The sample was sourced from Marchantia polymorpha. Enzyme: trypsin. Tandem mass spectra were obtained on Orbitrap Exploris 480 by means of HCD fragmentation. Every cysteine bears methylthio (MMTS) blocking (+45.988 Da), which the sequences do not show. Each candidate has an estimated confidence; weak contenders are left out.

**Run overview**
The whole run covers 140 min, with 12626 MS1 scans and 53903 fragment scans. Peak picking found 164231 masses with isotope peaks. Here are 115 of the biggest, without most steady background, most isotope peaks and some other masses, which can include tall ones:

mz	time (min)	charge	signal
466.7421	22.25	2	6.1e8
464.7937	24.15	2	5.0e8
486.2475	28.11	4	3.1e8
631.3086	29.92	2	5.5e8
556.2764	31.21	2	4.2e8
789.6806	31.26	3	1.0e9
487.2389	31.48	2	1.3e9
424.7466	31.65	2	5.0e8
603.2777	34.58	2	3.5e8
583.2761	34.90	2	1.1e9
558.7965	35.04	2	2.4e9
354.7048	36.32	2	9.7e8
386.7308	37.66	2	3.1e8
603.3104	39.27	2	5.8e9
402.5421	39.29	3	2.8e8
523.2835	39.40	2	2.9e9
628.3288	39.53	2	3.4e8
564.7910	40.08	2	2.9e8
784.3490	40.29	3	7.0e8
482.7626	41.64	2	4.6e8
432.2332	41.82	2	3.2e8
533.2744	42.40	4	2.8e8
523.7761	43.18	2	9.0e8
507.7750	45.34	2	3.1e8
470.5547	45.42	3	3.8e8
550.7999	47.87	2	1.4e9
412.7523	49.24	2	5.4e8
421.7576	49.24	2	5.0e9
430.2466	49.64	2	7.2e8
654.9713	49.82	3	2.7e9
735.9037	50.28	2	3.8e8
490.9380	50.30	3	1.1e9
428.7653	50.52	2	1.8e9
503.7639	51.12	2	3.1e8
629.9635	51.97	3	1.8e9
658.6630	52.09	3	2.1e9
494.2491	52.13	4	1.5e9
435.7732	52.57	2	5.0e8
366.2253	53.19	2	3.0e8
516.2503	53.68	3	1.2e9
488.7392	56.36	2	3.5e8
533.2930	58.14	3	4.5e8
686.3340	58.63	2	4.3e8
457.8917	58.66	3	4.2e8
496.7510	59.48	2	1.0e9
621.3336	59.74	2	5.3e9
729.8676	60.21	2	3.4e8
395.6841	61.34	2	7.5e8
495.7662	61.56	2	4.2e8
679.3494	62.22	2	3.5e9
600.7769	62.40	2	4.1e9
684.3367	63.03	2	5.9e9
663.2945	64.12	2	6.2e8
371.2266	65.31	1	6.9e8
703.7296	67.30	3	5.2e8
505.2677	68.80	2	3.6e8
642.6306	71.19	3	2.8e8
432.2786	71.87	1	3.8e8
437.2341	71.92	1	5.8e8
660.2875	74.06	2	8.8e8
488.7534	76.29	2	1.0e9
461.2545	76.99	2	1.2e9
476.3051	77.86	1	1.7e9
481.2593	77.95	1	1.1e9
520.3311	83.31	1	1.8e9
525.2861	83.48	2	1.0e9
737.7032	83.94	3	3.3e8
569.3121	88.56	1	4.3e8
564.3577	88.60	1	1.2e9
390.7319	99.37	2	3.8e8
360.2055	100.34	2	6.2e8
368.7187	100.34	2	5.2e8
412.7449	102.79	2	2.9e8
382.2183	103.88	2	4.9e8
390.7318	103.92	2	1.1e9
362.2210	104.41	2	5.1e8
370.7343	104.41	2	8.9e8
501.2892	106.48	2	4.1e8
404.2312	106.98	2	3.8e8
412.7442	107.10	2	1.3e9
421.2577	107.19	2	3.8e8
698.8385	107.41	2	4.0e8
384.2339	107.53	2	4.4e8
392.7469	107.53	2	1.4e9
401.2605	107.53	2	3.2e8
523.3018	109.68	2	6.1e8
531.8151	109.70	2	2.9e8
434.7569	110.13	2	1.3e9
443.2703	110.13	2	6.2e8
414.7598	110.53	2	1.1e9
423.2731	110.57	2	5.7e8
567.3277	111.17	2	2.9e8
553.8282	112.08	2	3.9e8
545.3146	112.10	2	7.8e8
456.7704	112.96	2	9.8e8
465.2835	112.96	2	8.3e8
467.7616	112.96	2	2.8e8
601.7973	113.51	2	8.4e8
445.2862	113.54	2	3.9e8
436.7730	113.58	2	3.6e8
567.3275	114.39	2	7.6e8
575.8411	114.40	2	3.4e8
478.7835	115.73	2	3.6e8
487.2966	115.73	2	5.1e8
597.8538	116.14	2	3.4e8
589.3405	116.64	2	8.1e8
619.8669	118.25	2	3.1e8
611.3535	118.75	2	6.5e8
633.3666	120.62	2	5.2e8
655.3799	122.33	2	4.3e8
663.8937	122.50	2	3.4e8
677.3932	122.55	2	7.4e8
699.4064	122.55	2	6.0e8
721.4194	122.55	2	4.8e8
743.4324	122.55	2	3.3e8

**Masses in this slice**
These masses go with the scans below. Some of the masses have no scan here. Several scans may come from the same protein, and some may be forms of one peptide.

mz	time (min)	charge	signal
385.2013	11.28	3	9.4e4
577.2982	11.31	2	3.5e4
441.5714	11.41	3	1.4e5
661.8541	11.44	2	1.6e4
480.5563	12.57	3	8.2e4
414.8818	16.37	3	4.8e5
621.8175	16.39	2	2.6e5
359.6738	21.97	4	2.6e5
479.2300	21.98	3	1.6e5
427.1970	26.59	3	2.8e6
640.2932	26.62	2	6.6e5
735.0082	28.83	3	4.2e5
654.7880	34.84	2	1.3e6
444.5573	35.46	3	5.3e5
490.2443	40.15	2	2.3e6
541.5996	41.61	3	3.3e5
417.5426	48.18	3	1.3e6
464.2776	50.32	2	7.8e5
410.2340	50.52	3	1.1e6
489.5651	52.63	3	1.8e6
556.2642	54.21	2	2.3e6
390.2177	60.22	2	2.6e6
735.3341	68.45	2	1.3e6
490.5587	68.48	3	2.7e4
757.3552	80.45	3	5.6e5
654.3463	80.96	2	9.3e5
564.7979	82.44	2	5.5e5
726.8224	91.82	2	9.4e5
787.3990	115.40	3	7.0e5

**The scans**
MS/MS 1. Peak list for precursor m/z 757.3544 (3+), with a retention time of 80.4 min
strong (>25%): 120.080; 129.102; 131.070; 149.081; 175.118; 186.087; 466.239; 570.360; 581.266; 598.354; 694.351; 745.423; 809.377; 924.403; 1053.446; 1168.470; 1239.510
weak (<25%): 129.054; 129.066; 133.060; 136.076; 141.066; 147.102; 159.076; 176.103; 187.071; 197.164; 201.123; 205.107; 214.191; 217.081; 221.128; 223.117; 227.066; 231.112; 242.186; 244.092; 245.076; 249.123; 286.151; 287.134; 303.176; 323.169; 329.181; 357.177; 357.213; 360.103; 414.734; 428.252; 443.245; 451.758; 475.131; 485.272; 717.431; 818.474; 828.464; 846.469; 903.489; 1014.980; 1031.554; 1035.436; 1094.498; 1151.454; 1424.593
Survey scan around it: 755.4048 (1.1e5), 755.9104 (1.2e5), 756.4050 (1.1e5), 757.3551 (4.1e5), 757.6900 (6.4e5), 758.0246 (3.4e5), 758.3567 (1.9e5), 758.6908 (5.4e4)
Peaks accounted for: {"581.266": "y4", "924.403": "y7", "1168.470": "y9", "466.239": "y3", "598.354": "b6", "1239.510": "y10", "120.080": "immonium F", "694.351": "y5", "809.377": "y6", "1053.446": "y8", "745.423": "b7", "175.118": "y1", "570.360": "a6", "186.087": "int(GQ)", "1035.436": "y8-H2O", "846.469": "b8", "245.076": "int(DE)", "1031.554": "b10", "159.076": "int(TG)", "303.176": "y2", "903.489": "b9", "357.177": "int(IDAG)", "717.431": "a7", "187.071": "int(DA)", "287.134": "int(TGQ)", "136.076": "immonium Y", "485.272": "b5", "244.092": "int(DAG)", "217.081": "int(DE-CO)", "357.213": "b3", "249.123": "int(FT)", "242.186": "b2", "286.151": "y2-NH3", "443.245": "b9-H2O(2+)", "828.464": "b8-H2O", "231.112": "int(FT-H2O)", "414.734": "b8-H2O(2+)", "360.103": "int(DED)", "428.252": "b4", "1424.593": "y12", "1151.454": "y9-NH3", "129.066": "int(AG)", "141.066": "int(TG-H2O)", "475.131": "int(DEDD)", "227.066": "int(DE-H2O)", "214.191": "a2", "221.128": "int(FT-CO)", "818.474": "a8"}
Top candidate: KIDAGIFTGQADEDDIDYQR, 99%
From: IST1-like protein (AXG93_2528s1700, A0A176WPP9)

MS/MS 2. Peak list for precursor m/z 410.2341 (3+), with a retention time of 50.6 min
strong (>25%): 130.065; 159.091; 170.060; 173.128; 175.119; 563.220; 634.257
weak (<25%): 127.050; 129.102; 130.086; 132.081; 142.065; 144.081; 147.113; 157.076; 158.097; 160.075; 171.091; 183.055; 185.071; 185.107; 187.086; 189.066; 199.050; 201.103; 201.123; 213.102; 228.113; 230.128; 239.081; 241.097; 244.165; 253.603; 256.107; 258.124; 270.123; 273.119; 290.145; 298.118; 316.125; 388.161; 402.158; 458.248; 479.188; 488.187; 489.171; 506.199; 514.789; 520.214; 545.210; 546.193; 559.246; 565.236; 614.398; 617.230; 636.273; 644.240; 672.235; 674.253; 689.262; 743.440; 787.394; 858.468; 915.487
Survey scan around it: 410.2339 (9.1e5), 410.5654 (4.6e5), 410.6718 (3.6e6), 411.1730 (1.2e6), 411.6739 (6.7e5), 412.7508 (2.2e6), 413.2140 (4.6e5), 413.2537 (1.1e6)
Peaks accounted for: {"173.128": "a2", "915.487": "y8", "458.248": "y8(2+)", "201.123": "b2", "147.113": "y1", "614.398": "y5", "858.468": "y7", "129.102": "y1-H2O", "743.440": "y6", "130.086": "y1-NH3", "514.789": "y9(2+)"}
Top candidate: SLIGDETRPLK, 90%
From: IST1-like protein (AXG93_2528s1700, A0A176WPP9)

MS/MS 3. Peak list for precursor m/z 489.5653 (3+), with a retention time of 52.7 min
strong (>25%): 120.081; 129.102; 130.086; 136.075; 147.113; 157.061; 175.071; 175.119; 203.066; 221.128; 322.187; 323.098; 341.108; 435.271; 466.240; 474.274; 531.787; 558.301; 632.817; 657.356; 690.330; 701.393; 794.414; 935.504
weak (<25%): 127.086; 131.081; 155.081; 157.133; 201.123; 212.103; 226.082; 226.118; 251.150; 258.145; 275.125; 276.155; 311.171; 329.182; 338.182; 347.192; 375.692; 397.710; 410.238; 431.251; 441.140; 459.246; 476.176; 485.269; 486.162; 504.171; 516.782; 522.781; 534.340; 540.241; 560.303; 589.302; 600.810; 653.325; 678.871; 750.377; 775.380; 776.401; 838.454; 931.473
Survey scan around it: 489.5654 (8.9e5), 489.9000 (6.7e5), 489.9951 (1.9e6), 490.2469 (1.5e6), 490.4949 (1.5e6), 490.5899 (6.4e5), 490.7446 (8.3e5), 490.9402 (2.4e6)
Peaks accounted for: {"632.817": "y10(2+)", "531.787": "y8(2+)", "175.071": "a2", "203.066": "b2", "175.119": "y1", "322.187": "y2", "120.081": "immonium F", "690.330": "y11(2+)", "435.271": "y3", "474.274": "y7(2+)", "589.302": "y9(2+)", "534.340": "y4", "522.781": "y8-H2O(2+)"}
Top candidate: SDSDDRQEVLFR, 99%
From: IST1-like protein (AXG93_2528s1700, A0A176WPP9)

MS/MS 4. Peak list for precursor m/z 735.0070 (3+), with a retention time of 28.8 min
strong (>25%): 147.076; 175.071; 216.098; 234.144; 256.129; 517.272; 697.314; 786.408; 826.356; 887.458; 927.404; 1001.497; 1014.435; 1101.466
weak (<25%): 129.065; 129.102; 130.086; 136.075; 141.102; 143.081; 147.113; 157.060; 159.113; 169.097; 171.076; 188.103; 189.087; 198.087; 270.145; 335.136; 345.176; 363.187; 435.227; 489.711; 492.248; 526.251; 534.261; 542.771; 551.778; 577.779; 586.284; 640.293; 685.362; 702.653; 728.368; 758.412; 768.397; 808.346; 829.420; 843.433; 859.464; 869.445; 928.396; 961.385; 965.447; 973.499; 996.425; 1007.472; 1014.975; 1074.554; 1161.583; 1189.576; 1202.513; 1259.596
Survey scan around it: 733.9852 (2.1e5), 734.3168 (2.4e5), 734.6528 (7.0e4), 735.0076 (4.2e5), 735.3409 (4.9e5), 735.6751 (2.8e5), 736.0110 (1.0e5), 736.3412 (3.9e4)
Peaks accounted for: {"697.314": "y6", "1014.435": "y9", "1001.497": "b10", "927.404": "y8", "234.144": "y2", "826.356": "y7", "1101.466": "y10", "517.272": "b5", "175.071": "b2", "786.408": "b8", "887.458": "b9", "147.076": "a2", "256.129": "b3-H2O", "216.098": "int(TN)", "551.778": "b11(2+)", "171.076": "int(TS-H2O)", "869.445": "b9-H2O", "526.251": "y4", "147.113": "y1", "188.103": "int(TN-CO)", "363.187": "y3", "129.102": "y1-H2O", "345.176": "y3-H2O", "768.397": "b8-H2O", "542.771": "b11-H2O(2+)", "1202.513": "y11", "859.464": "a9", "965.447": "y18(2+)", "685.362": "b7", "198.087": "int(TN-H2O)", "808.346": "y7-H2O", "130.086": "y1-NH3", "1014.975": "y19(2+)", "136.075": "immonium Y", "169.097": "int(PA)", "1189.576": "b12", "492.248": "b10-H2O(2+)", "435.227": "b9-H2O(2+)", "640.293": "y5", "758.412": "a8", "996.425": "y9-H2O", "141.102": "int(PA-CO)", "189.087": "int(TS)", "270.145": "int(PAT)", "586.284": "b12-H2O(2+)", "973.499": "a10", "335.136": "int(GNY)", "157.060": "b2-H2O", "1161.583": "a12"}
Top candidate: SSVSRPATTNTSSTEGNYESK, 99%
From: IST1-like protein (AXG93_2528s1700, A0A176WPP9)

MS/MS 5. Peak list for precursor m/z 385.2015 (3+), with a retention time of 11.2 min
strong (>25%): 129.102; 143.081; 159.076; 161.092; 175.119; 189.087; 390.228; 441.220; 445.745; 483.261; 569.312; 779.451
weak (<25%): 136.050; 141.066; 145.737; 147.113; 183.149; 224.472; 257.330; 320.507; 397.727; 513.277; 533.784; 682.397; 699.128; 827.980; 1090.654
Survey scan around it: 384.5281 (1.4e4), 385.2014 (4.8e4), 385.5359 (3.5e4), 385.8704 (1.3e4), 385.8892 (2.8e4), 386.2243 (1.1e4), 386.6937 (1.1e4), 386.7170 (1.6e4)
Peaks accounted for: {"390.228": "y6(2+)", "779.451": "y6", "441.220": "y3", "161.092": "a2", "569.312": "y4", "483.261": "y8(2+)", "159.076": "int(TG)", "175.119": "y1", "189.087": "b2", "445.745": "y7-H2O(2+)", "682.397": "y5", "141.066": "int(TG-H2O)", "533.784": "y9(2+)"}
Top candidate: STGEPLKHER, 99%
From: IST1-like protein (AXG93_2528s1700, A0A176WPP9)

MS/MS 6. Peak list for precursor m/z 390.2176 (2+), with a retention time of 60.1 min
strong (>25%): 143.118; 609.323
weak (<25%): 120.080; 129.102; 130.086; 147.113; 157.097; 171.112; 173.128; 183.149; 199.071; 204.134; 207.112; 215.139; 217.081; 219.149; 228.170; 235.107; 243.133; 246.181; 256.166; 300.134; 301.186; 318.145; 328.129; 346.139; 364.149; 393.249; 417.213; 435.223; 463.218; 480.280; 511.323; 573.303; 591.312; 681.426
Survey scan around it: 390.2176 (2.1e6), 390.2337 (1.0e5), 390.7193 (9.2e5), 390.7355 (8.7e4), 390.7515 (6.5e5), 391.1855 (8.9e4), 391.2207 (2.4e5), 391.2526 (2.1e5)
Peaks accounted for: {"143.118": "a2", "609.323": "y5", "120.080": "immonium F", "147.113": "y1", "346.139": "int(ESF-H2O)", "171.112": "b2", "246.181": "y2", "480.280": "y4", "591.312": "y5-H2O", "364.149": "int(ESF)", "129.102": "y1-H2O", "130.086": "y1-NH3", "393.249": "y3", "235.107": "int(SF)", "199.071": "int(ES-H2O)", "217.081": "int(ES)", "207.112": "int(SF-CO)", "228.170": "y2-H2O", "215.139": "int(LE-CO)", "463.218": "int(ESFV)", "243.133": "int(LE)"}
Top candidate: GLESFVK, 98%
From: W2 domain-containing protein (Mp_1g04800, A0AAF6ALK0)

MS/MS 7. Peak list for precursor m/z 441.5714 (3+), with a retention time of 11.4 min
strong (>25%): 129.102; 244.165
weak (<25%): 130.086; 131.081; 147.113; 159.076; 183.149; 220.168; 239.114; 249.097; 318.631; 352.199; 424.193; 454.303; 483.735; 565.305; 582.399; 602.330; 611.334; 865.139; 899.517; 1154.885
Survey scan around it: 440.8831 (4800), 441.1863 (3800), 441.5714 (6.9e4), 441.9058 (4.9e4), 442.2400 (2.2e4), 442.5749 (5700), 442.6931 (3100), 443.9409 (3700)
Peaks accounted for: {"244.165": "y2", "129.102": "y1-H2O", "147.113": "y1", "159.076": "b2", "899.517": "y8", "454.303": "y4", "483.735": "b9(2+)", "131.081": "a2", "602.330": "y11-H2O(2+)", "239.114": "int(HT)", "611.334": "y11(2+)", "130.086": "y1-NH3", "424.193": "b4", "582.399": "y5"}
Top candidate: TGQHTSEKPLPK, 99%
From: CHORD domain-containing protein (AXG93_4548s1210, A0A176W9T2)

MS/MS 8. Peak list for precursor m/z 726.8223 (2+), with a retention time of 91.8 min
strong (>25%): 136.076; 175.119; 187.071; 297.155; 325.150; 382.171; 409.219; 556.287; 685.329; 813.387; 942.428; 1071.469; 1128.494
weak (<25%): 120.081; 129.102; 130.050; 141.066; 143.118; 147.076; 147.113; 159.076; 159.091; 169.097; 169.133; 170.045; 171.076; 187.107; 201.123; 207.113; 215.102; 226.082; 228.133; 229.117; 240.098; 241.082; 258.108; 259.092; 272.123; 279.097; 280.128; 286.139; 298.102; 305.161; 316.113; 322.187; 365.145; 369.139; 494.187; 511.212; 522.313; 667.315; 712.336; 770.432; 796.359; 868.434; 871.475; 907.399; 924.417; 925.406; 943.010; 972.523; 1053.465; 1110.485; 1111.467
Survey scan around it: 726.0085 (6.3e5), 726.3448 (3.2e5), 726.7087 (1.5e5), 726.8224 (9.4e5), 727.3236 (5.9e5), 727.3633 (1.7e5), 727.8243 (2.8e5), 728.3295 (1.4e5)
Peaks accounted for: {"942.428": "y7", "1128.494": "y9", "813.387": "y6", "556.287": "y4", "409.219": "y3", "685.329": "y5", "297.155": "a3", "325.150": "b3", "175.119": "y1", "382.171": "b4", "187.071": "int(GE)", "1071.469": "y8", "120.081": "immonium F", "924.417": "y7-H2O", "322.187": "y2", "286.139": "int(VGE)", "226.082": "b2", "258.108": "int(EQ)", "796.359": "y6-NH3", "159.076": "int(GE-CO)", "1110.485": "y9-H2O", "316.113": "int(GEE)", "240.098": "int(EQ-H2O)", "1111.467": "y9-NH3", "925.406": "y7-NH3", "241.082": "int(EE-H2O)", "511.212": "b5", "667.315": "y5-H2O", "259.092": "int(EE)", "365.145": "b4-NH3", "298.102": "int(GEE-H2O)", "494.187": "b5-NH3", "305.161": "y2-NH3", "1053.465": "y8-H2O"}
Top candidate: (pyro)-QNVGEEQEFSFR, 99%
From: IST1-like protein (AXG93_2528s1700, A0A176WPP9)

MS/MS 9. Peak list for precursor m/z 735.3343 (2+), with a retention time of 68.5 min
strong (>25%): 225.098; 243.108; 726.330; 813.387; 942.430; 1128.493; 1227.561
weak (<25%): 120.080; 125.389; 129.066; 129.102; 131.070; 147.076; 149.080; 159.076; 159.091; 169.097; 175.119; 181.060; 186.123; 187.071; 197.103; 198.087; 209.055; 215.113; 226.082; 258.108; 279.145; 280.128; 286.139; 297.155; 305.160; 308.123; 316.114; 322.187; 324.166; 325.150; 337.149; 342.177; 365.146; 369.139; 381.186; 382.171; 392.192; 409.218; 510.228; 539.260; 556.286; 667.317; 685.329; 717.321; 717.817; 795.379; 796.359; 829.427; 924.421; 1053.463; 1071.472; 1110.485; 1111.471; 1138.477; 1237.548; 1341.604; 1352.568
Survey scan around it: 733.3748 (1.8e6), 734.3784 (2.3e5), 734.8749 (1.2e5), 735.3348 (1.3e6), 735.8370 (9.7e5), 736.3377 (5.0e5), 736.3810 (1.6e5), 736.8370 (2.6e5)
Relative to scan 8, this peptide measures about 17.02 Da heavier. Recurring here: scan 8's y2, y3, y4, y5, y6, y7, y8 and y9. Moved by the same mass: scan 8's b2 to 243.108, b3 to 342.177.
Peaks accounted for: {"1128.493": "y9", "942.430": "y7", "1227.561": "y10", "726.330": "precursor-H2O(2+)", "813.387": "y6", "243.108": "b2", "225.098": "b2-H2O", "556.286": "y4", "226.082": "b2-NH3", "685.329": "y5", "1071.472": "y8", "409.218": "y3", "325.150": "b3-NH3", "175.119": "y1", "382.171": "b4-NH3", "187.071": "int(GE)", "924.421": "y7-H2O", "324.166": "b3-H2O", "322.187": "y2", "1110.485": "y9-H2O", "796.359": "y6-NH3", "342.177": "b3", "1341.604": "y11", "1111.471": "y9-NH3", "120.080": "immonium F", "305.160": "y2-NH3", "286.139": "int(VGE)", "1053.463": "y8-H2O", "316.114": "int(GEE)", "258.108": "int(EQ)", "667.317": "y5-H2O", "215.113": "a2", "510.228": "b5-H2O", "381.186": "b4-H2O", "539.260": "y4-NH3", "795.379": "y6-H2O", "159.076": "int(GE-CO)", "392.192": "y3-NH3"}
Top candidate: QNVGEEQEFSFR, 99%
From: IST1-like protein (AXG93_2528s1700, A0A176WPP9)

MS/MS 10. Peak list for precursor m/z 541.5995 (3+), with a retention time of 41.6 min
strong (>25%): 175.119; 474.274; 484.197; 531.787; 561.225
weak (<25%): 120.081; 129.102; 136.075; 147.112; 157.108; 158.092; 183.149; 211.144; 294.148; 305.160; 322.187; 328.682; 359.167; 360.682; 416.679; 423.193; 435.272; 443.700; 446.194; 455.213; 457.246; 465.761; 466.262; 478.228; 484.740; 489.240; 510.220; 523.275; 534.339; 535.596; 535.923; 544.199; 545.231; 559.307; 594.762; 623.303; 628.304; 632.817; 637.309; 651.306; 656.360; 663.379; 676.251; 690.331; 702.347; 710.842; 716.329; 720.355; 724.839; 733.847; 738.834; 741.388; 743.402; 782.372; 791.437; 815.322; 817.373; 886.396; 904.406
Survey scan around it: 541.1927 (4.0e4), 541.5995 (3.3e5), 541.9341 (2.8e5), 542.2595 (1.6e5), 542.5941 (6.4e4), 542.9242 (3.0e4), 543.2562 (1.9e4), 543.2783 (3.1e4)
Compared with scan 3, this peptide measures about 156.10 Da heavier. The peaks in common include scan 3's y1, y2, y3, y4, y7(2+), y8(2+), y10(2+) and y11(2+). Shifted by that mass: that scan's b2 to 359.167 (b3 here).
Peaks accounted for: {"531.787": "y8(2+)", "561.225": "b5", "474.274": "y7(2+)", "175.119": "y1", "535.923": "precursor-NH3(3+)", "733.847": "y12(2+)", "791.437": "y6", "651.306": "b11(2+)", "632.817": "y10(2+)", "676.251": "b6", "545.231": "b9(2+)", "359.167": "b3", "534.339": "y4", "120.081": "immonium F", "594.762": "b10(2+)", "305.160": "y2-NH3", "435.272": "y3", "416.679": "b7(2+)", "544.199": "b5-NH3", "663.379": "y5", "724.839": "b12(2+)", "535.596": "precursor-H2O(3+)", "158.092": "y1-NH3", "157.108": "y1-H2O", "322.187": "y2", "446.194": "b4", "690.331": "y11(2+)", "815.322": "b7-NH3", "466.262": "y7-NH3(2+)+i", "523.275": "y8-NH3(2+)", "465.761": "y7-NH3(2+)", "716.329": "b12-NH3(2+)"}
Top candidate: RSDSDDRQEVLFR, 99%
From: IST1-like protein (AXG93_2528s1700, A0A176WPP9)

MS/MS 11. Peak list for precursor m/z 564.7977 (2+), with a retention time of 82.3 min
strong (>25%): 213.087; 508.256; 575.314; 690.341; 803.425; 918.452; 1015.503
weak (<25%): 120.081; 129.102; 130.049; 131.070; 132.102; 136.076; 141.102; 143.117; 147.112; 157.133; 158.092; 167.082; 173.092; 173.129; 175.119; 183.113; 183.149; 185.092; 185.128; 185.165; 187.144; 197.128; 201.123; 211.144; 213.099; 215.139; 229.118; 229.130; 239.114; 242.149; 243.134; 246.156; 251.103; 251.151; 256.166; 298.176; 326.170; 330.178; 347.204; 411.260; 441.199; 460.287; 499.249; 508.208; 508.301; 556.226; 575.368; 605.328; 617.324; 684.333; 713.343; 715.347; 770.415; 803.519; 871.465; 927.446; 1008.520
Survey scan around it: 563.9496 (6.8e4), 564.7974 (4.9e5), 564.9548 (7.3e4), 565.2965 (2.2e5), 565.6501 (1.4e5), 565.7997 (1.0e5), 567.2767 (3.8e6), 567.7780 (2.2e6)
Peaks accounted for: {"918.452": "y8", "690.341": "y6", "213.087": "int(PD)", "803.425": "y7", "508.256": "y9(2+)", "575.314": "y5", "1015.503": "y9", "460.287": "y4", "326.170": "b3", "185.092": "int(PD-CO)", "175.119": "y1", "183.149": "a2", "201.123": "int(DI-CO)", "211.144": "b2", "347.204": "y3", "246.156": "y2", "441.199": "int(PDID)", "556.226": "int(PDIDD)", "215.139": "int(LT)", "499.249": "y9-H2O(2+)", "229.118": "int(DI)", "187.144": "int(LT-CO)", "173.092": "int(TA)", "229.130": "y2-NH3", "298.176": "a3", "158.092": "y1-NH3", "330.178": "y3-NH3", "197.128": "int(LT-H2O)"}
Top candidate: LPDIDDLTAR, 99%
From: IST1-like protein (AXG93_2528s1700, A0A176WPP9)

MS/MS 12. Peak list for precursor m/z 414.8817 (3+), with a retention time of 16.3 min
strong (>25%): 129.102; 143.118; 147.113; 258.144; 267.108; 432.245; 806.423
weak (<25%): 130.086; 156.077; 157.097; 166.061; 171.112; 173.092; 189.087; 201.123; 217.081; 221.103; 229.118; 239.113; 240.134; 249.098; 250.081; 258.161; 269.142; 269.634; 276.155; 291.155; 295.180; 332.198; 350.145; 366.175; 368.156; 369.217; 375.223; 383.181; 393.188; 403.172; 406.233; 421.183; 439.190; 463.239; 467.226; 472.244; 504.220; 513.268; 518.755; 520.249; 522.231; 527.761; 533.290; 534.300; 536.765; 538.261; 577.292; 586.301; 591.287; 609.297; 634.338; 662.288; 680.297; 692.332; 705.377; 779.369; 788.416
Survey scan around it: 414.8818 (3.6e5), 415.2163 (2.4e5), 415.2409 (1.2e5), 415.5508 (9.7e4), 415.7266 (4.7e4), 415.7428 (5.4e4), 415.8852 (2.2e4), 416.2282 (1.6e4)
Peaks accounted for: {"143.118": "a2", "267.108": "int(EH)", "258.144": "y2-H2O", "129.102": "y1-H2O", "147.113": "y1", "806.423": "y8", "432.245": "y4", "276.155": "y2", "249.098": "int(EH-H2O)", "472.244": "y9(2+)", "171.112": "b2", "130.086": "y1-NH3", "533.290": "y5", "463.239": "y9-H2O(2+)", "221.103": "int(HT-H2O)", "705.377": "y7", "350.145": "int(EHT-H2O)", "239.113": "int(HT)", "527.761": "y10-H2O(2+)", "634.338": "y6", "375.223": "y3", "366.175": "int(VEH)", "788.416": "y8-H2O", "368.156": "int(EHT)", "591.287": "b6-H2O", "609.297": "b6", "536.765": "y10(2+)", "538.261": "b5", "157.097": "int(GV)", "269.634": "b5(2+)", "201.123": "int(VE-CO)", "577.292": "y11-H2O(2+)", "586.301": "y11(2+)", "173.092": "int(TA)", "229.118": "int(VE)", "692.332": "b7-H2O", "467.226": "int(VEHT)", "520.249": "b5-H2O", "439.190": "int(EHTA)"}
Top candidate: AVEHTATTGVEK, 99%
From: Cation/H+ exchanger transmembrane domain-containing protein (AXG93_93s1070, A0A176WS88)

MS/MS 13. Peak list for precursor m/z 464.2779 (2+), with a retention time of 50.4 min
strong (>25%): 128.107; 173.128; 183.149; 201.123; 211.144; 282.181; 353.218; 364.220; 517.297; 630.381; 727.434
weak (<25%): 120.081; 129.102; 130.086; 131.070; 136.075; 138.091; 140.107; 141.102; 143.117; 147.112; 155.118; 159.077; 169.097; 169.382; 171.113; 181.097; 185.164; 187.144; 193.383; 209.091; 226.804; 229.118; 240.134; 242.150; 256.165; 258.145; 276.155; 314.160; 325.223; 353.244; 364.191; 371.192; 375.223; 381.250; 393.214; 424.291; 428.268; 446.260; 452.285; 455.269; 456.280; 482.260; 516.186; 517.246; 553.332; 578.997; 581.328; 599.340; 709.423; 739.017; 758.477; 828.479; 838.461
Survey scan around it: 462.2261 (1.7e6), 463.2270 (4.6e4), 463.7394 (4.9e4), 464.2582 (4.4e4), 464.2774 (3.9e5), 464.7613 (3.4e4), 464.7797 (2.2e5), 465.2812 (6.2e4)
Peaks accounted for: {"173.128": "a2", "364.220": "y7(2+)", "517.297": "y5", "727.434": "y7", "183.149": "int(PL-CO)", "630.381": "y6", "353.218": "int(PLAA)", "201.123": "b2", "211.144": "int(PL)", "282.181": "int(PLA)", "452.285": "int(PLAAV)", "147.112": "y1", "129.102": "y1-H2O", "276.155": "y2", "446.260": "y4", "375.223": "y3", "130.086": "y1-NH3", "258.145": "y2-H2O", "581.328": "int(PLAAVE)", "371.192": "int(AAVE)", "171.113": "int(AV)", "242.150": "int(AAV)", "828.479": "y8", "256.165": "int(LAA)", "229.118": "int(VE)", "553.332": "b6", "143.117": "int(AV-CO)", "455.269": "precursor-H2O(2+)", "709.423": "y7-H2O"}
Top candidate: VTPLAAVEK, 99%
From: CHORD domain-containing protein (AXG93_4548s1210, A0A176W9T2)

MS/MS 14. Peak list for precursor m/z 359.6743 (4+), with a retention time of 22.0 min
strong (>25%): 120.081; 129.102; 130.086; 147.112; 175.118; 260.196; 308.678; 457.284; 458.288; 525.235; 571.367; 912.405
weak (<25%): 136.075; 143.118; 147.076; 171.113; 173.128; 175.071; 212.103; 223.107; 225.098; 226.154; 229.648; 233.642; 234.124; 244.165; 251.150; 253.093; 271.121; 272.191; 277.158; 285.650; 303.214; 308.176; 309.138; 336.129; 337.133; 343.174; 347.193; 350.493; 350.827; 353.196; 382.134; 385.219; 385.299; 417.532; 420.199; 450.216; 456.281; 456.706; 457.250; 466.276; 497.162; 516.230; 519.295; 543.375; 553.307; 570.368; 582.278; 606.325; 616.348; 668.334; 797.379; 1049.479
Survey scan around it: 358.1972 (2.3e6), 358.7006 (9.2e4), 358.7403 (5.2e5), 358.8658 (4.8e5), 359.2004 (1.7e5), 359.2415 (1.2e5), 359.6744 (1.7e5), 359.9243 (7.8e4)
Peaks accounted for: {"525.235": "y8(2+)", "175.118": "y1", "912.405": "y7", "277.158": "y4(2+)", "136.075": "immonium Y", "553.307": "y4", "350.827": "y8(3+)+i", "456.706": "y7(2+)", "350.493": "y8(3+)", "303.214": "y2", "797.379": "y6", "516.230": "y8-H2O(2+)", "466.276": "y3", "668.334": "y5", "497.162": "int(HDED)", "382.134": "int(HDE)", "233.642": "y3(2+)"}
Top candidate: VSSIHDEDSYKR, 99%
From: IST1-like protein (AXG93_2528s1700, A0A176WPP9)

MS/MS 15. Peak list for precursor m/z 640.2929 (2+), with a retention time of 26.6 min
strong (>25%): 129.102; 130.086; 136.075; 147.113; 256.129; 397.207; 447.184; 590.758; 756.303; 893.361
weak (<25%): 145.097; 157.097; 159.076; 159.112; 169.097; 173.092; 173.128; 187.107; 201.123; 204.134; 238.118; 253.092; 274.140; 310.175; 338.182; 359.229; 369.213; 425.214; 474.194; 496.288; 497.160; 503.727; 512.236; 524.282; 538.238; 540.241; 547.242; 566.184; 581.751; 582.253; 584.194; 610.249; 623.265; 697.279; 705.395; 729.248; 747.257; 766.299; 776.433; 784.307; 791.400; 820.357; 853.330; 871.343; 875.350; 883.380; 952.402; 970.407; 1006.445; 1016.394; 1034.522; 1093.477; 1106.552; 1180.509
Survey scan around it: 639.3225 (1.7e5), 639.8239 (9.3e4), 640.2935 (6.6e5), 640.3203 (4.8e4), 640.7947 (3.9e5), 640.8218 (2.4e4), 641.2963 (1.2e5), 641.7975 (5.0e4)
Against scan 14, this peptide measures about 156.10 Da lighter. Moved by the same mass: that scan's y2 to 147.113 (y1 here), y3 to 310.175 (y2 here), y4 to 397.207 (y3 here), y5 to 512.236 (y4 here), y7 to 756.303 (y6 here).
Peaks accounted for: {"893.361": "y7", "447.184": "y7(2+)", "756.303": "y6", "256.129": "b3-H2O", "147.113": "y1", "590.758": "y10(2+)", "129.102": "y1-H2O", "136.075": "immonium Y", "130.086": "y1-NH3", "397.207": "y3", "547.242": "y9(2+)", "173.128": "int(SI-CO)", "159.112": "a2", "1093.477": "y9", "503.727": "y8(2+)", "497.160": "int(HDED)", "1180.509": "y10", "883.380": "b8", "310.175": "y2", "187.107": "b2", "952.402": "b9-H2O", "169.097": "b2-H2O", "253.092": "int(HD)", "1006.445": "y8", "875.350": "y7-H2O", "970.407": "b9", "496.288": "a5", "512.236": "y4", "274.140": "b3", "582.253": "y10-H2O(2+)+i", "425.214": "int(SSIH)", "524.282": "b5", "338.182": "int(SIH)", "201.123": "int(SI)", "538.238": "y9-H2O(2+)", "581.751": "y10-H2O(2+)", "369.213": "b4-H2O", "623.265": "y5-H2O"}
Top candidate: VSSIHDEDSYK, 99%
From: IST1-like protein (AXG93_2528s1700, A0A176WPP9)

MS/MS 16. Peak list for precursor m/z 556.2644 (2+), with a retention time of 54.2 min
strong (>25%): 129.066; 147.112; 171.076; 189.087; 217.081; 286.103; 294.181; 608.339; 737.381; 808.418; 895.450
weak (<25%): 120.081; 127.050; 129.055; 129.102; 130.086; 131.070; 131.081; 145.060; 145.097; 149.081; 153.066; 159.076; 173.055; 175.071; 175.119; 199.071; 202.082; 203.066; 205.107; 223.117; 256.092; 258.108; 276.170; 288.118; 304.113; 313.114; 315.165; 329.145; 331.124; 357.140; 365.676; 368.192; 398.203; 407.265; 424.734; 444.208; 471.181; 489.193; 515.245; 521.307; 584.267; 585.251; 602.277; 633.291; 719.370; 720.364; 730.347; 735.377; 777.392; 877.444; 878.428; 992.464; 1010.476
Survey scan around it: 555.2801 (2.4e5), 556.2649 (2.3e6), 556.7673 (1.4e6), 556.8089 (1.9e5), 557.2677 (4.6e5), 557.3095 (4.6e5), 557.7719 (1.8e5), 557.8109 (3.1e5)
Peaks accounted for: {"217.081": "b2", "895.450": "y8", "189.087": "a2", "737.381": "y6", "608.339": "y5", "294.181": "y2", "808.418": "y7", "286.103": "b3-H2O", "147.112": "y1", "120.081": "immonium F", "1010.476": "y9", "129.102": "y1-H2O", "315.165": "int(SNL)", "131.081": "int(SA-CO)", "304.113": "b3", "407.265": "y3", "159.076": "int(SA)", "719.370": "y6-H2O", "130.086": "y1-NH3", "521.307": "y4", "331.124": "int(ESN)", "202.082": "int(SN)", "357.140": "b4-H2O", "313.114": "int(ESN-H2O)", "288.118": "int(SAE)", "444.208": "int(ESNL)", "877.444": "y8-H2O", "878.428": "y8-NH3", "175.071": "int(DS-CO)", "199.071": "b2-H2O", "276.170": "y2-H2O", "203.066": "int(DS)", "992.464": "y9-H2O"}
Top candidate: TDSAESNLFK, 99%
From: IST1-like protein (AXG93_2528s1700, A0A176WPP9)

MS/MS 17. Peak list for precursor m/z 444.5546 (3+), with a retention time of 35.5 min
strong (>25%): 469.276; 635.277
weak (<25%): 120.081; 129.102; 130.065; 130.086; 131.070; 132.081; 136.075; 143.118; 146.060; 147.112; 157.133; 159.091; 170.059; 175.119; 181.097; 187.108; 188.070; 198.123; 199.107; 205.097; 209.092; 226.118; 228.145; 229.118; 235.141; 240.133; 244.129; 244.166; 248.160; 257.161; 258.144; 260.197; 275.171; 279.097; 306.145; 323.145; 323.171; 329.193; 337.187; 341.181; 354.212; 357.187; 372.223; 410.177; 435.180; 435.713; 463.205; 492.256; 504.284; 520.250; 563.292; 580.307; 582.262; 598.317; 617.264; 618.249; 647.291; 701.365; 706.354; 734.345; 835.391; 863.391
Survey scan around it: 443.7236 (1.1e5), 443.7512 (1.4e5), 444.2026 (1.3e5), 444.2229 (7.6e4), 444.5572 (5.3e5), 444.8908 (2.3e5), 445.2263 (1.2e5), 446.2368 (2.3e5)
Peaks accounted for: {"635.277": "b5", "469.276": "y4", "372.223": "y3", "357.187": "b3", "136.075": "immonium Y", "129.102": "y1-H2O", "734.345": "b6", "226.118": "int(PQ)", "147.112": "y1", "520.250": "b4", "580.307": "y5-H2O", "235.141": "y4(2+)", "130.086": "y1-NH3", "258.144": "y2-NH3", "598.317": "y5", "618.249": "b5-NH3", "492.256": "a4", "275.171": "y2", "863.391": "b7", "323.171": "int(PPQ)", "198.123": "int(PQ-CO)", "257.161": "y2-H2O", "835.391": "a7", "279.097": "int(YD)", "228.145": "b2", "329.193": "a3", "706.354": "a6", "229.118": "int(VE)", "354.212": "y3-H2O", "617.264": "b5-H2O"}
Top candidate: RAEYDVEPPQK, 90%
From: IST1-like protein (AXG93_2528s1700, A0A176WPP9)

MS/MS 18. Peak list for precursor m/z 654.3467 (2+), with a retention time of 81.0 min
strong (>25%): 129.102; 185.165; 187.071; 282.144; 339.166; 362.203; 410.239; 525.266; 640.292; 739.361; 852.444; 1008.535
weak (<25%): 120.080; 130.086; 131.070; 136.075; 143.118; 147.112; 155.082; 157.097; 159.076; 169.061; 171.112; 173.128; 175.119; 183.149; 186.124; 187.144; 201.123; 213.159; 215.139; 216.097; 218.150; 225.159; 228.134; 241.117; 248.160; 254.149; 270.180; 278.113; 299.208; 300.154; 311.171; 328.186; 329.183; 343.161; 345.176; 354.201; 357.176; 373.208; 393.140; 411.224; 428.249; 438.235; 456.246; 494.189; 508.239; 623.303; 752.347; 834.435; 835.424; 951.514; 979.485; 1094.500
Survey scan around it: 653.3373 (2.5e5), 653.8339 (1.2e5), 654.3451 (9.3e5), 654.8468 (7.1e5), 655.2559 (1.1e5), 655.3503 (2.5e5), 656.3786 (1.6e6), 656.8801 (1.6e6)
Peaks accounted for: {"852.444": "y7", "739.361": "y6", "187.071": "b2", "640.292": "y5", "1008.535": "y9", "339.166": "b4-H2O", "525.266": "y4", "129.102": "y1-H2O", "282.144": "b3-H2O", "185.165": "int(VL-CO)", "362.203": "y3", "147.112": "y1", "248.160": "y2", "169.061": "b2-H2O", "951.514": "y8", "438.235": "b5-H2O", "136.075": "immonium Y", "428.249": "a5", "357.176": "b4", "270.180": "int(LGV)", "213.159": "int(VL)", "328.186": "int(LVD)", "834.435": "y7-H2O", "143.118": "int(GL-CO)", "171.112": "int(GL)", "345.176": "y3-NH3", "835.424": "y7-NH3", "157.097": "int(GV)", "300.154": "b3", "228.134": "int(GLG)", "130.086": "y1-NH3", "216.097": "int(NT)", "494.189": "int(DYNT)", "456.246": "b5", "393.140": "int(DYN)", "278.113": "int(YN)", "159.076": "a2", "508.239": "y4-NH3", "329.183": "a4"}
Top candidate: EGLGVLVDYNTK, 99%
From: W2 domain-containing protein (Mp_1g04800, A0AAF6ALK0)

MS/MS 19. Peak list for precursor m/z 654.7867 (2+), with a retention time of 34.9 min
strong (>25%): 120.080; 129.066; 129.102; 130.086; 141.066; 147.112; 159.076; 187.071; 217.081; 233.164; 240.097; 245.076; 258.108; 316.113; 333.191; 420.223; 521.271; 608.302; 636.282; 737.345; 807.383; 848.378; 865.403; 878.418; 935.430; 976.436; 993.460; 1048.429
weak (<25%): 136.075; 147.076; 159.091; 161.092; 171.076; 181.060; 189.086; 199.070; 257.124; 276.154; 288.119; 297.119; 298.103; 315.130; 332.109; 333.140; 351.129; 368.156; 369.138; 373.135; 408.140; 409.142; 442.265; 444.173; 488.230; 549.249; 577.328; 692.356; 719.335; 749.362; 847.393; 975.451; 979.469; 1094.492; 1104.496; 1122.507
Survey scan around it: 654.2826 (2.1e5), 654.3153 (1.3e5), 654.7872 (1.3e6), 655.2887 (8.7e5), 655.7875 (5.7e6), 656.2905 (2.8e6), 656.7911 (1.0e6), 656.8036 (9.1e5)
Peaks accounted for: {"187.071": "b2", "608.302": "y5", "737.345": "y6", "865.403": "y7", "217.081": "int(ES)", "240.097": "int(EQ-H2O)", "245.076": "int(DE)", "147.112": "y1", "848.378": "y7-NH3", "333.191": "y2", "159.076": "a2", "420.223": "y3", "976.436": "y8-NH3", "258.108": "int(EQ)", "521.271": "y4", "130.086": "y1-NH3", "316.113": "b3", "129.102": "y1-H2O", "993.460": "y8", "159.091": "immonium W", "189.086": "int(ST)", "847.393": "y7-H2O", "488.230": "y8-H2O(2+)", "298.103": "b3-H2O", "171.076": "int(ST-H2O)", "1122.507": "y9", "719.335": "y6-H2O", "257.124": "int(QQ)", "1104.496": "y9-H2O", "373.135": "int(DEQ)", "199.070": "int(ES-H2O)", "161.092": "int(ST-CO)", "444.173": "b4", "975.451": "y8-H2O", "288.119": "a3"}
Top candidate: ADEQQESTSWK, 99%
From: IST1-like protein (AXG93_2528s1700, A0A176WPP9)

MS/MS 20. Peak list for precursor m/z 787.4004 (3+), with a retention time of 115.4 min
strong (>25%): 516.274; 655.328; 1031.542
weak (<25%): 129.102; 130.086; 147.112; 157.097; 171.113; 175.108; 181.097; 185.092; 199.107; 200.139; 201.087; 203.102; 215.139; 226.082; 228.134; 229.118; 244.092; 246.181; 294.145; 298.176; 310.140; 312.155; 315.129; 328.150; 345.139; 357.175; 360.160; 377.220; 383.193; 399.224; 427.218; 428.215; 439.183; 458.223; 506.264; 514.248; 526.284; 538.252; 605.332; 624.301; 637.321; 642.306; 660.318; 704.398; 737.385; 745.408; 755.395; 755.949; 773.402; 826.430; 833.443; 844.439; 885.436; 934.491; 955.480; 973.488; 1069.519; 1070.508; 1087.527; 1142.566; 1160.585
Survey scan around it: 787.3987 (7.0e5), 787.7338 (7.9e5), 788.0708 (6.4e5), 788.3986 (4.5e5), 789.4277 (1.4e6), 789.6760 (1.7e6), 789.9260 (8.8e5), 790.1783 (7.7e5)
Peaks accounted for: {"1031.542": "y9", "516.274": "y9(2+)", "655.328": "int(PTEVVE)", "1160.585": "y10", "773.402": "b7", "427.218": "int(PTEV)", "605.332": "y5", "203.102": "b2", "244.092": "int(DQ)", "934.491": "y8", "660.318": "b6", "833.443": "y7", "175.108": "a2", "506.264": "y4", "298.176": "b3-H2O", "130.086": "y1-NH3", "328.150": "int(EPT)", "704.398": "y6", "755.395": "b7-H2O", "642.306": "b6-H2O", "147.112": "y1", "185.092": "b2-H2O", "201.087": "int(AE)", "200.139": "int(NI-CO)", "315.129": "int(AEN)", "458.223": "int(LTDQ)", "526.284": "int(PTEVV)", "215.139": "int(TL)", "377.220": "y3", "357.175": "int(DQI)", "1087.527": "b10", "428.215": "int(DQIA)", "1142.566": "y10-H2O", "199.107": "int(PT)", "345.139": "int(TDQ)", "171.113": "int(PT-CO)", "246.181": "y2", "826.430": "b8-H2O", "399.224": "b4-H2O", "973.488": "b9", "229.118": "int(EV)", "1070.508": "b10-NH3", "181.097": "int(PT-H2O)", "844.439": "b8", "310.140": "int(EPT-H2O)", "129.102": "y1-H2O", "955.480": "b9-H2O", "1069.519": "b10-H2O", "228.134": "int(NI)", "745.408": "a7", "360.160": "int(VEM)", "514.248": "b5-H2O"}
Top candidate: TTLTDQIAENIEPTEVVEMVK, 99%
From: W2 domain-containing protein (Mp_1g04800, A0AAF6ALK0)

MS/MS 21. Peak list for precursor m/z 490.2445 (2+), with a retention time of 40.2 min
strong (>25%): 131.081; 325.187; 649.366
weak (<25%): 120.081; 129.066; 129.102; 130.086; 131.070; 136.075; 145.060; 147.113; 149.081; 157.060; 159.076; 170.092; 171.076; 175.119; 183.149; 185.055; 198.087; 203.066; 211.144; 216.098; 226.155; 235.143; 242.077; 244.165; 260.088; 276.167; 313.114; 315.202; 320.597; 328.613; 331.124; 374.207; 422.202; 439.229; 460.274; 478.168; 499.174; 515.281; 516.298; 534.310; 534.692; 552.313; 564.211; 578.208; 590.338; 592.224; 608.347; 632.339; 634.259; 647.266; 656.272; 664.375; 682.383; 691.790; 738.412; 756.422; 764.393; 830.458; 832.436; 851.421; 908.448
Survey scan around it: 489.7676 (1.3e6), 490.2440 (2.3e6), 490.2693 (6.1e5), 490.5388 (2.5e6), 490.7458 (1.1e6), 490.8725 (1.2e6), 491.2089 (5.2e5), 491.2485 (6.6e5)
Peaks accounted for: {"649.366": "y5", "325.187": "y5(2+)", "129.066": "b2", "439.229": "y3", "552.313": "y4", "183.149": "int(PL-CO)", "216.098": "b3", "242.077": "int(GSD-H2O)", "136.075": "immonium Y", "175.119": "y1", "313.114": "b4-H2O", "908.448": "y8", "764.393": "y6", "211.144": "int(PL)", "276.167": "y2", "198.087": "b3-H2O", "331.124": "b4", "851.421": "y7", "203.066": "int(SD)", "185.055": "int(SD-H2O)", "422.202": "y3-NH3", "632.339": "y5-NH3", "374.207": "int(PLY)", "145.060": "int(GS)", "260.088": "int(GSD)"}
Top candidate: AGSDPLYTR, 99%
From: IST1-like protein (AXG93_2528s1700, A0A176WPP9)

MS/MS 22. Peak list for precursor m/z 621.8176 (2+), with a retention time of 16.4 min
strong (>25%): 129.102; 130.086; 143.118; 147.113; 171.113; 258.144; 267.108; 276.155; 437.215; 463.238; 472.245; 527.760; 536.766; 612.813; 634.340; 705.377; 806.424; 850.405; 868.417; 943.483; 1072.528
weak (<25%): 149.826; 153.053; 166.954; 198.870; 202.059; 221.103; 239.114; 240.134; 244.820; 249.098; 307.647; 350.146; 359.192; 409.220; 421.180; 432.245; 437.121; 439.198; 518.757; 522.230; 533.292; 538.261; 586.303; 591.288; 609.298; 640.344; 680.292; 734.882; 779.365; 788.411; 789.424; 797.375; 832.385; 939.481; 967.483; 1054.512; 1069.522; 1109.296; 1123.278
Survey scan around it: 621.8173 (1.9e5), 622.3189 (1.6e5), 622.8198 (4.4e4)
The same neutral mass as scan 12, at another charge and at about the same time. The peaks in common include scan 12's y4, y5, y6, y7, y8, y9(2+), y10(2+) and y11(2+).
Peaks accounted for: {"806.424": "y8", "143.118": "a2", "472.245": "y9(2+)", "258.144": "y2-H2O", "705.377": "y7", "147.113": "y1", "267.108": "int(EH)", "276.155": "y2", "171.113": "b2", "943.483": "y9", "130.086": "y1-NH3", "463.238": "y9-H2O(2+)", "868.417": "b9", "527.760": "y10-H2O(2+)", "612.813": "precursor-H2O(2+)", "129.102": "y1-H2O", "1072.528": "y10", "850.405": "b9-H2O", "437.215": "b4", "634.340": "y6", "536.766": "y10(2+)", "249.098": "int(EH-H2O)", "538.261": "b5", "967.483": "b10", "533.292": "y5", "409.220": "a4", "239.114": "int(HT)", "432.245": "y4", "609.298": "b6", "221.103": "int(HT-H2O)", "586.303": "y11(2+)", "788.411": "y8-H2O", "591.288": "b6-H2O", "1054.512": "y10-H2O", "359.192": "int(TTGV)"}
Top candidate: AVEHTATTGVEK, 99%
From: Cation/H+ exchanger transmembrane domain-containing protein (AXG93_93s1070, A0A176WS88)

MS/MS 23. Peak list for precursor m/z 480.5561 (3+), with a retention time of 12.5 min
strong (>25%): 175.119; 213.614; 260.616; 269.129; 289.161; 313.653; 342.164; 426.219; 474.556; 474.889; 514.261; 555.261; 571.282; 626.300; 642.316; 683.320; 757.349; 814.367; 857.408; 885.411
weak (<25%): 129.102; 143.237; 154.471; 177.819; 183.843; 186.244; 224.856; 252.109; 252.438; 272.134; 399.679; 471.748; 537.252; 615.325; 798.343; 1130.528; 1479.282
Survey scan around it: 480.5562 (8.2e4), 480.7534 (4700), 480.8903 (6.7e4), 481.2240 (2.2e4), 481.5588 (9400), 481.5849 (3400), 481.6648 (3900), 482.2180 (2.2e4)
Peaks accounted for: {"555.261": "y4", "426.219": "y3", "342.164": "y6(2+)", "757.349": "b7", "213.614": "y3(2+)", "814.367": "b8", "289.161": "y2", "313.653": "y5(2+)", "571.282": "b5", "683.320": "y6", "642.316": "b6", "857.408": "a9", "474.889": "precursor-H2O(3+)+i", "474.556": "precursor-H2O(3+)", "175.119": "y1", "514.261": "b4", "626.300": "y5", "885.411": "b9", "798.343": "y7", "252.109": "int(HN)", "272.134": "y2-NH3", "537.252": "y4-H2O", "399.679": "y7(2+)"}
Top candidate: ERVEGADGAEHNR, 99%
From: Cation/H+ exchanger transmembrane domain-containing protein (AXG93_93s1070, A0A176WS88)

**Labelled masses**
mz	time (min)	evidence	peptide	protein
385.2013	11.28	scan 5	STGEPLKHER	IST1-like protein (A0A176WPP9)
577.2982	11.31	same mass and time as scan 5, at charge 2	STGEPLKHER	IST1-like protein (A0A176WPP9)
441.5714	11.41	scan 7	TGQHTSEKPLPK	CHORD domain-containing protein (A0A176W9T2)
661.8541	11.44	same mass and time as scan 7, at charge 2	TGQHTSEKPLPK	CHORD domain-containing protein (A0A176W9T2)
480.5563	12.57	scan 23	ERVEGADGAEHNR	Cation/H+ exchanger transmembrane domain-containing protein (A0A176WS88)
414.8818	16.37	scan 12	AVEHTATTGVEK	Cation/H+ exchanger transmembrane domain-containing protein (A0A176WS88)
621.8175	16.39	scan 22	AVEHTATTGVEK	Cation/H+ exchanger transmembrane domain-containing protein (A0A176WS88)
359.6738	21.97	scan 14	VSSIHDEDSYKR	IST1-like protein (A0A176WPP9)
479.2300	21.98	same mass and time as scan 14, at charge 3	VSSIHDEDSYKR	IST1-like protein (A0A176WPP9)
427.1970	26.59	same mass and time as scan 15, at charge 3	VSSIHDEDSYK	IST1-like protein (A0A176WPP9)
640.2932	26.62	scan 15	VSSIHDEDSYK	IST1-like protein (A0A176WPP9)
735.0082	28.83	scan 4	SSVSRPATTNTSSTEGNYESK	IST1-like protein (A0A176WPP9)
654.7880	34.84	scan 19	ADEQQESTSWK	IST1-like protein (A0A176WPP9)
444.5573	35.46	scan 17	RAEYDVEPPQK	IST1-like protein (A0A176WPP9)
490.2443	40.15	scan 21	AGSDPLYTR	IST1-like protein (A0A176WPP9)
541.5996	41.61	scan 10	RSDSDDRQEVLFR	IST1-like protein (A0A176WPP9)
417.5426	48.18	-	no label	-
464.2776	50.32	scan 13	VTPLAAVEK	CHORD domain-containing protein (A0A176W9T2)
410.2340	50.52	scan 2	SLIGDETRPLK	IST1-like protein (A0A176WPP9)
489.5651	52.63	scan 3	SDSDDRQEVLFR	IST1-like protein (A0A176WPP9)
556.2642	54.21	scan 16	TDSAESNLFK	IST1-like protein (A0A176WPP9)
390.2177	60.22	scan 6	GLESFVK	W2 domain-containing protein (A0AAF6ALK0)
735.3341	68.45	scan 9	QNVGEEQEFSFR	IST1-like protein (A0A176WPP9)
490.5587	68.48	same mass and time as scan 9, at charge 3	QNVGEEQEFSFR	IST1-like protein (A0A176WPP9)
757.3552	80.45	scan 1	KIDAGIFTGQADEDDIDYQR	IST1-like protein (A0A176WPP9)
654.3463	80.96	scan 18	EGLGVLVDYNTK	W2 domain-containing protein (A0AAF6ALK0)
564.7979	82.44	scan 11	LPDIDDLTAR	IST1-like protein (A0A176WPP9)
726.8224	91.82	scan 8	(pyro)-QNVGEEQEFSFR	IST1-like protein (A0A176WPP9)
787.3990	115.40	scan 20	TTLTDQIAENIEPTEVVEMVK	W2 domain-containing protein (A0AAF6ALK0)

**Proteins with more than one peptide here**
- Scans 1, 2, 3, 4, 5, 8, 9, 10, 11, 14, 15, 16, 17, 19 and 21: 14 peptides of IST1-like protein (AXG93_2528s1700, A0A176WPP9). These scans cover residues 366-386, 486-495, 517-528, 580-592, 600-610, 616-626, 651-670, 693-702, 744-755, 833-852 and 962-971 of its 980 residues.
- Scans 6, 18 and 20: 3 peptides of W2 domain-containing protein (Mp_1g04800, A0AAF6ALK0). These scans cover residues 235-246, 258-278 and 396-402 of its 411 residues.
- Scans 7 and 13: 2 peptides of CHORD domain-containing protein (AXG93_4548s1210, A0A176W9T2). These scans cover residues 64-75 and 125-133 of its 218 residues.
- Scans 12, 22 and 23: 2 peptides of Cation/H+ exchanger transmembrane domain-containing protein (AXG93_93s1070, A0A176WS88). These scans cover residues 352-364 and 372-383 of its 1060 residues.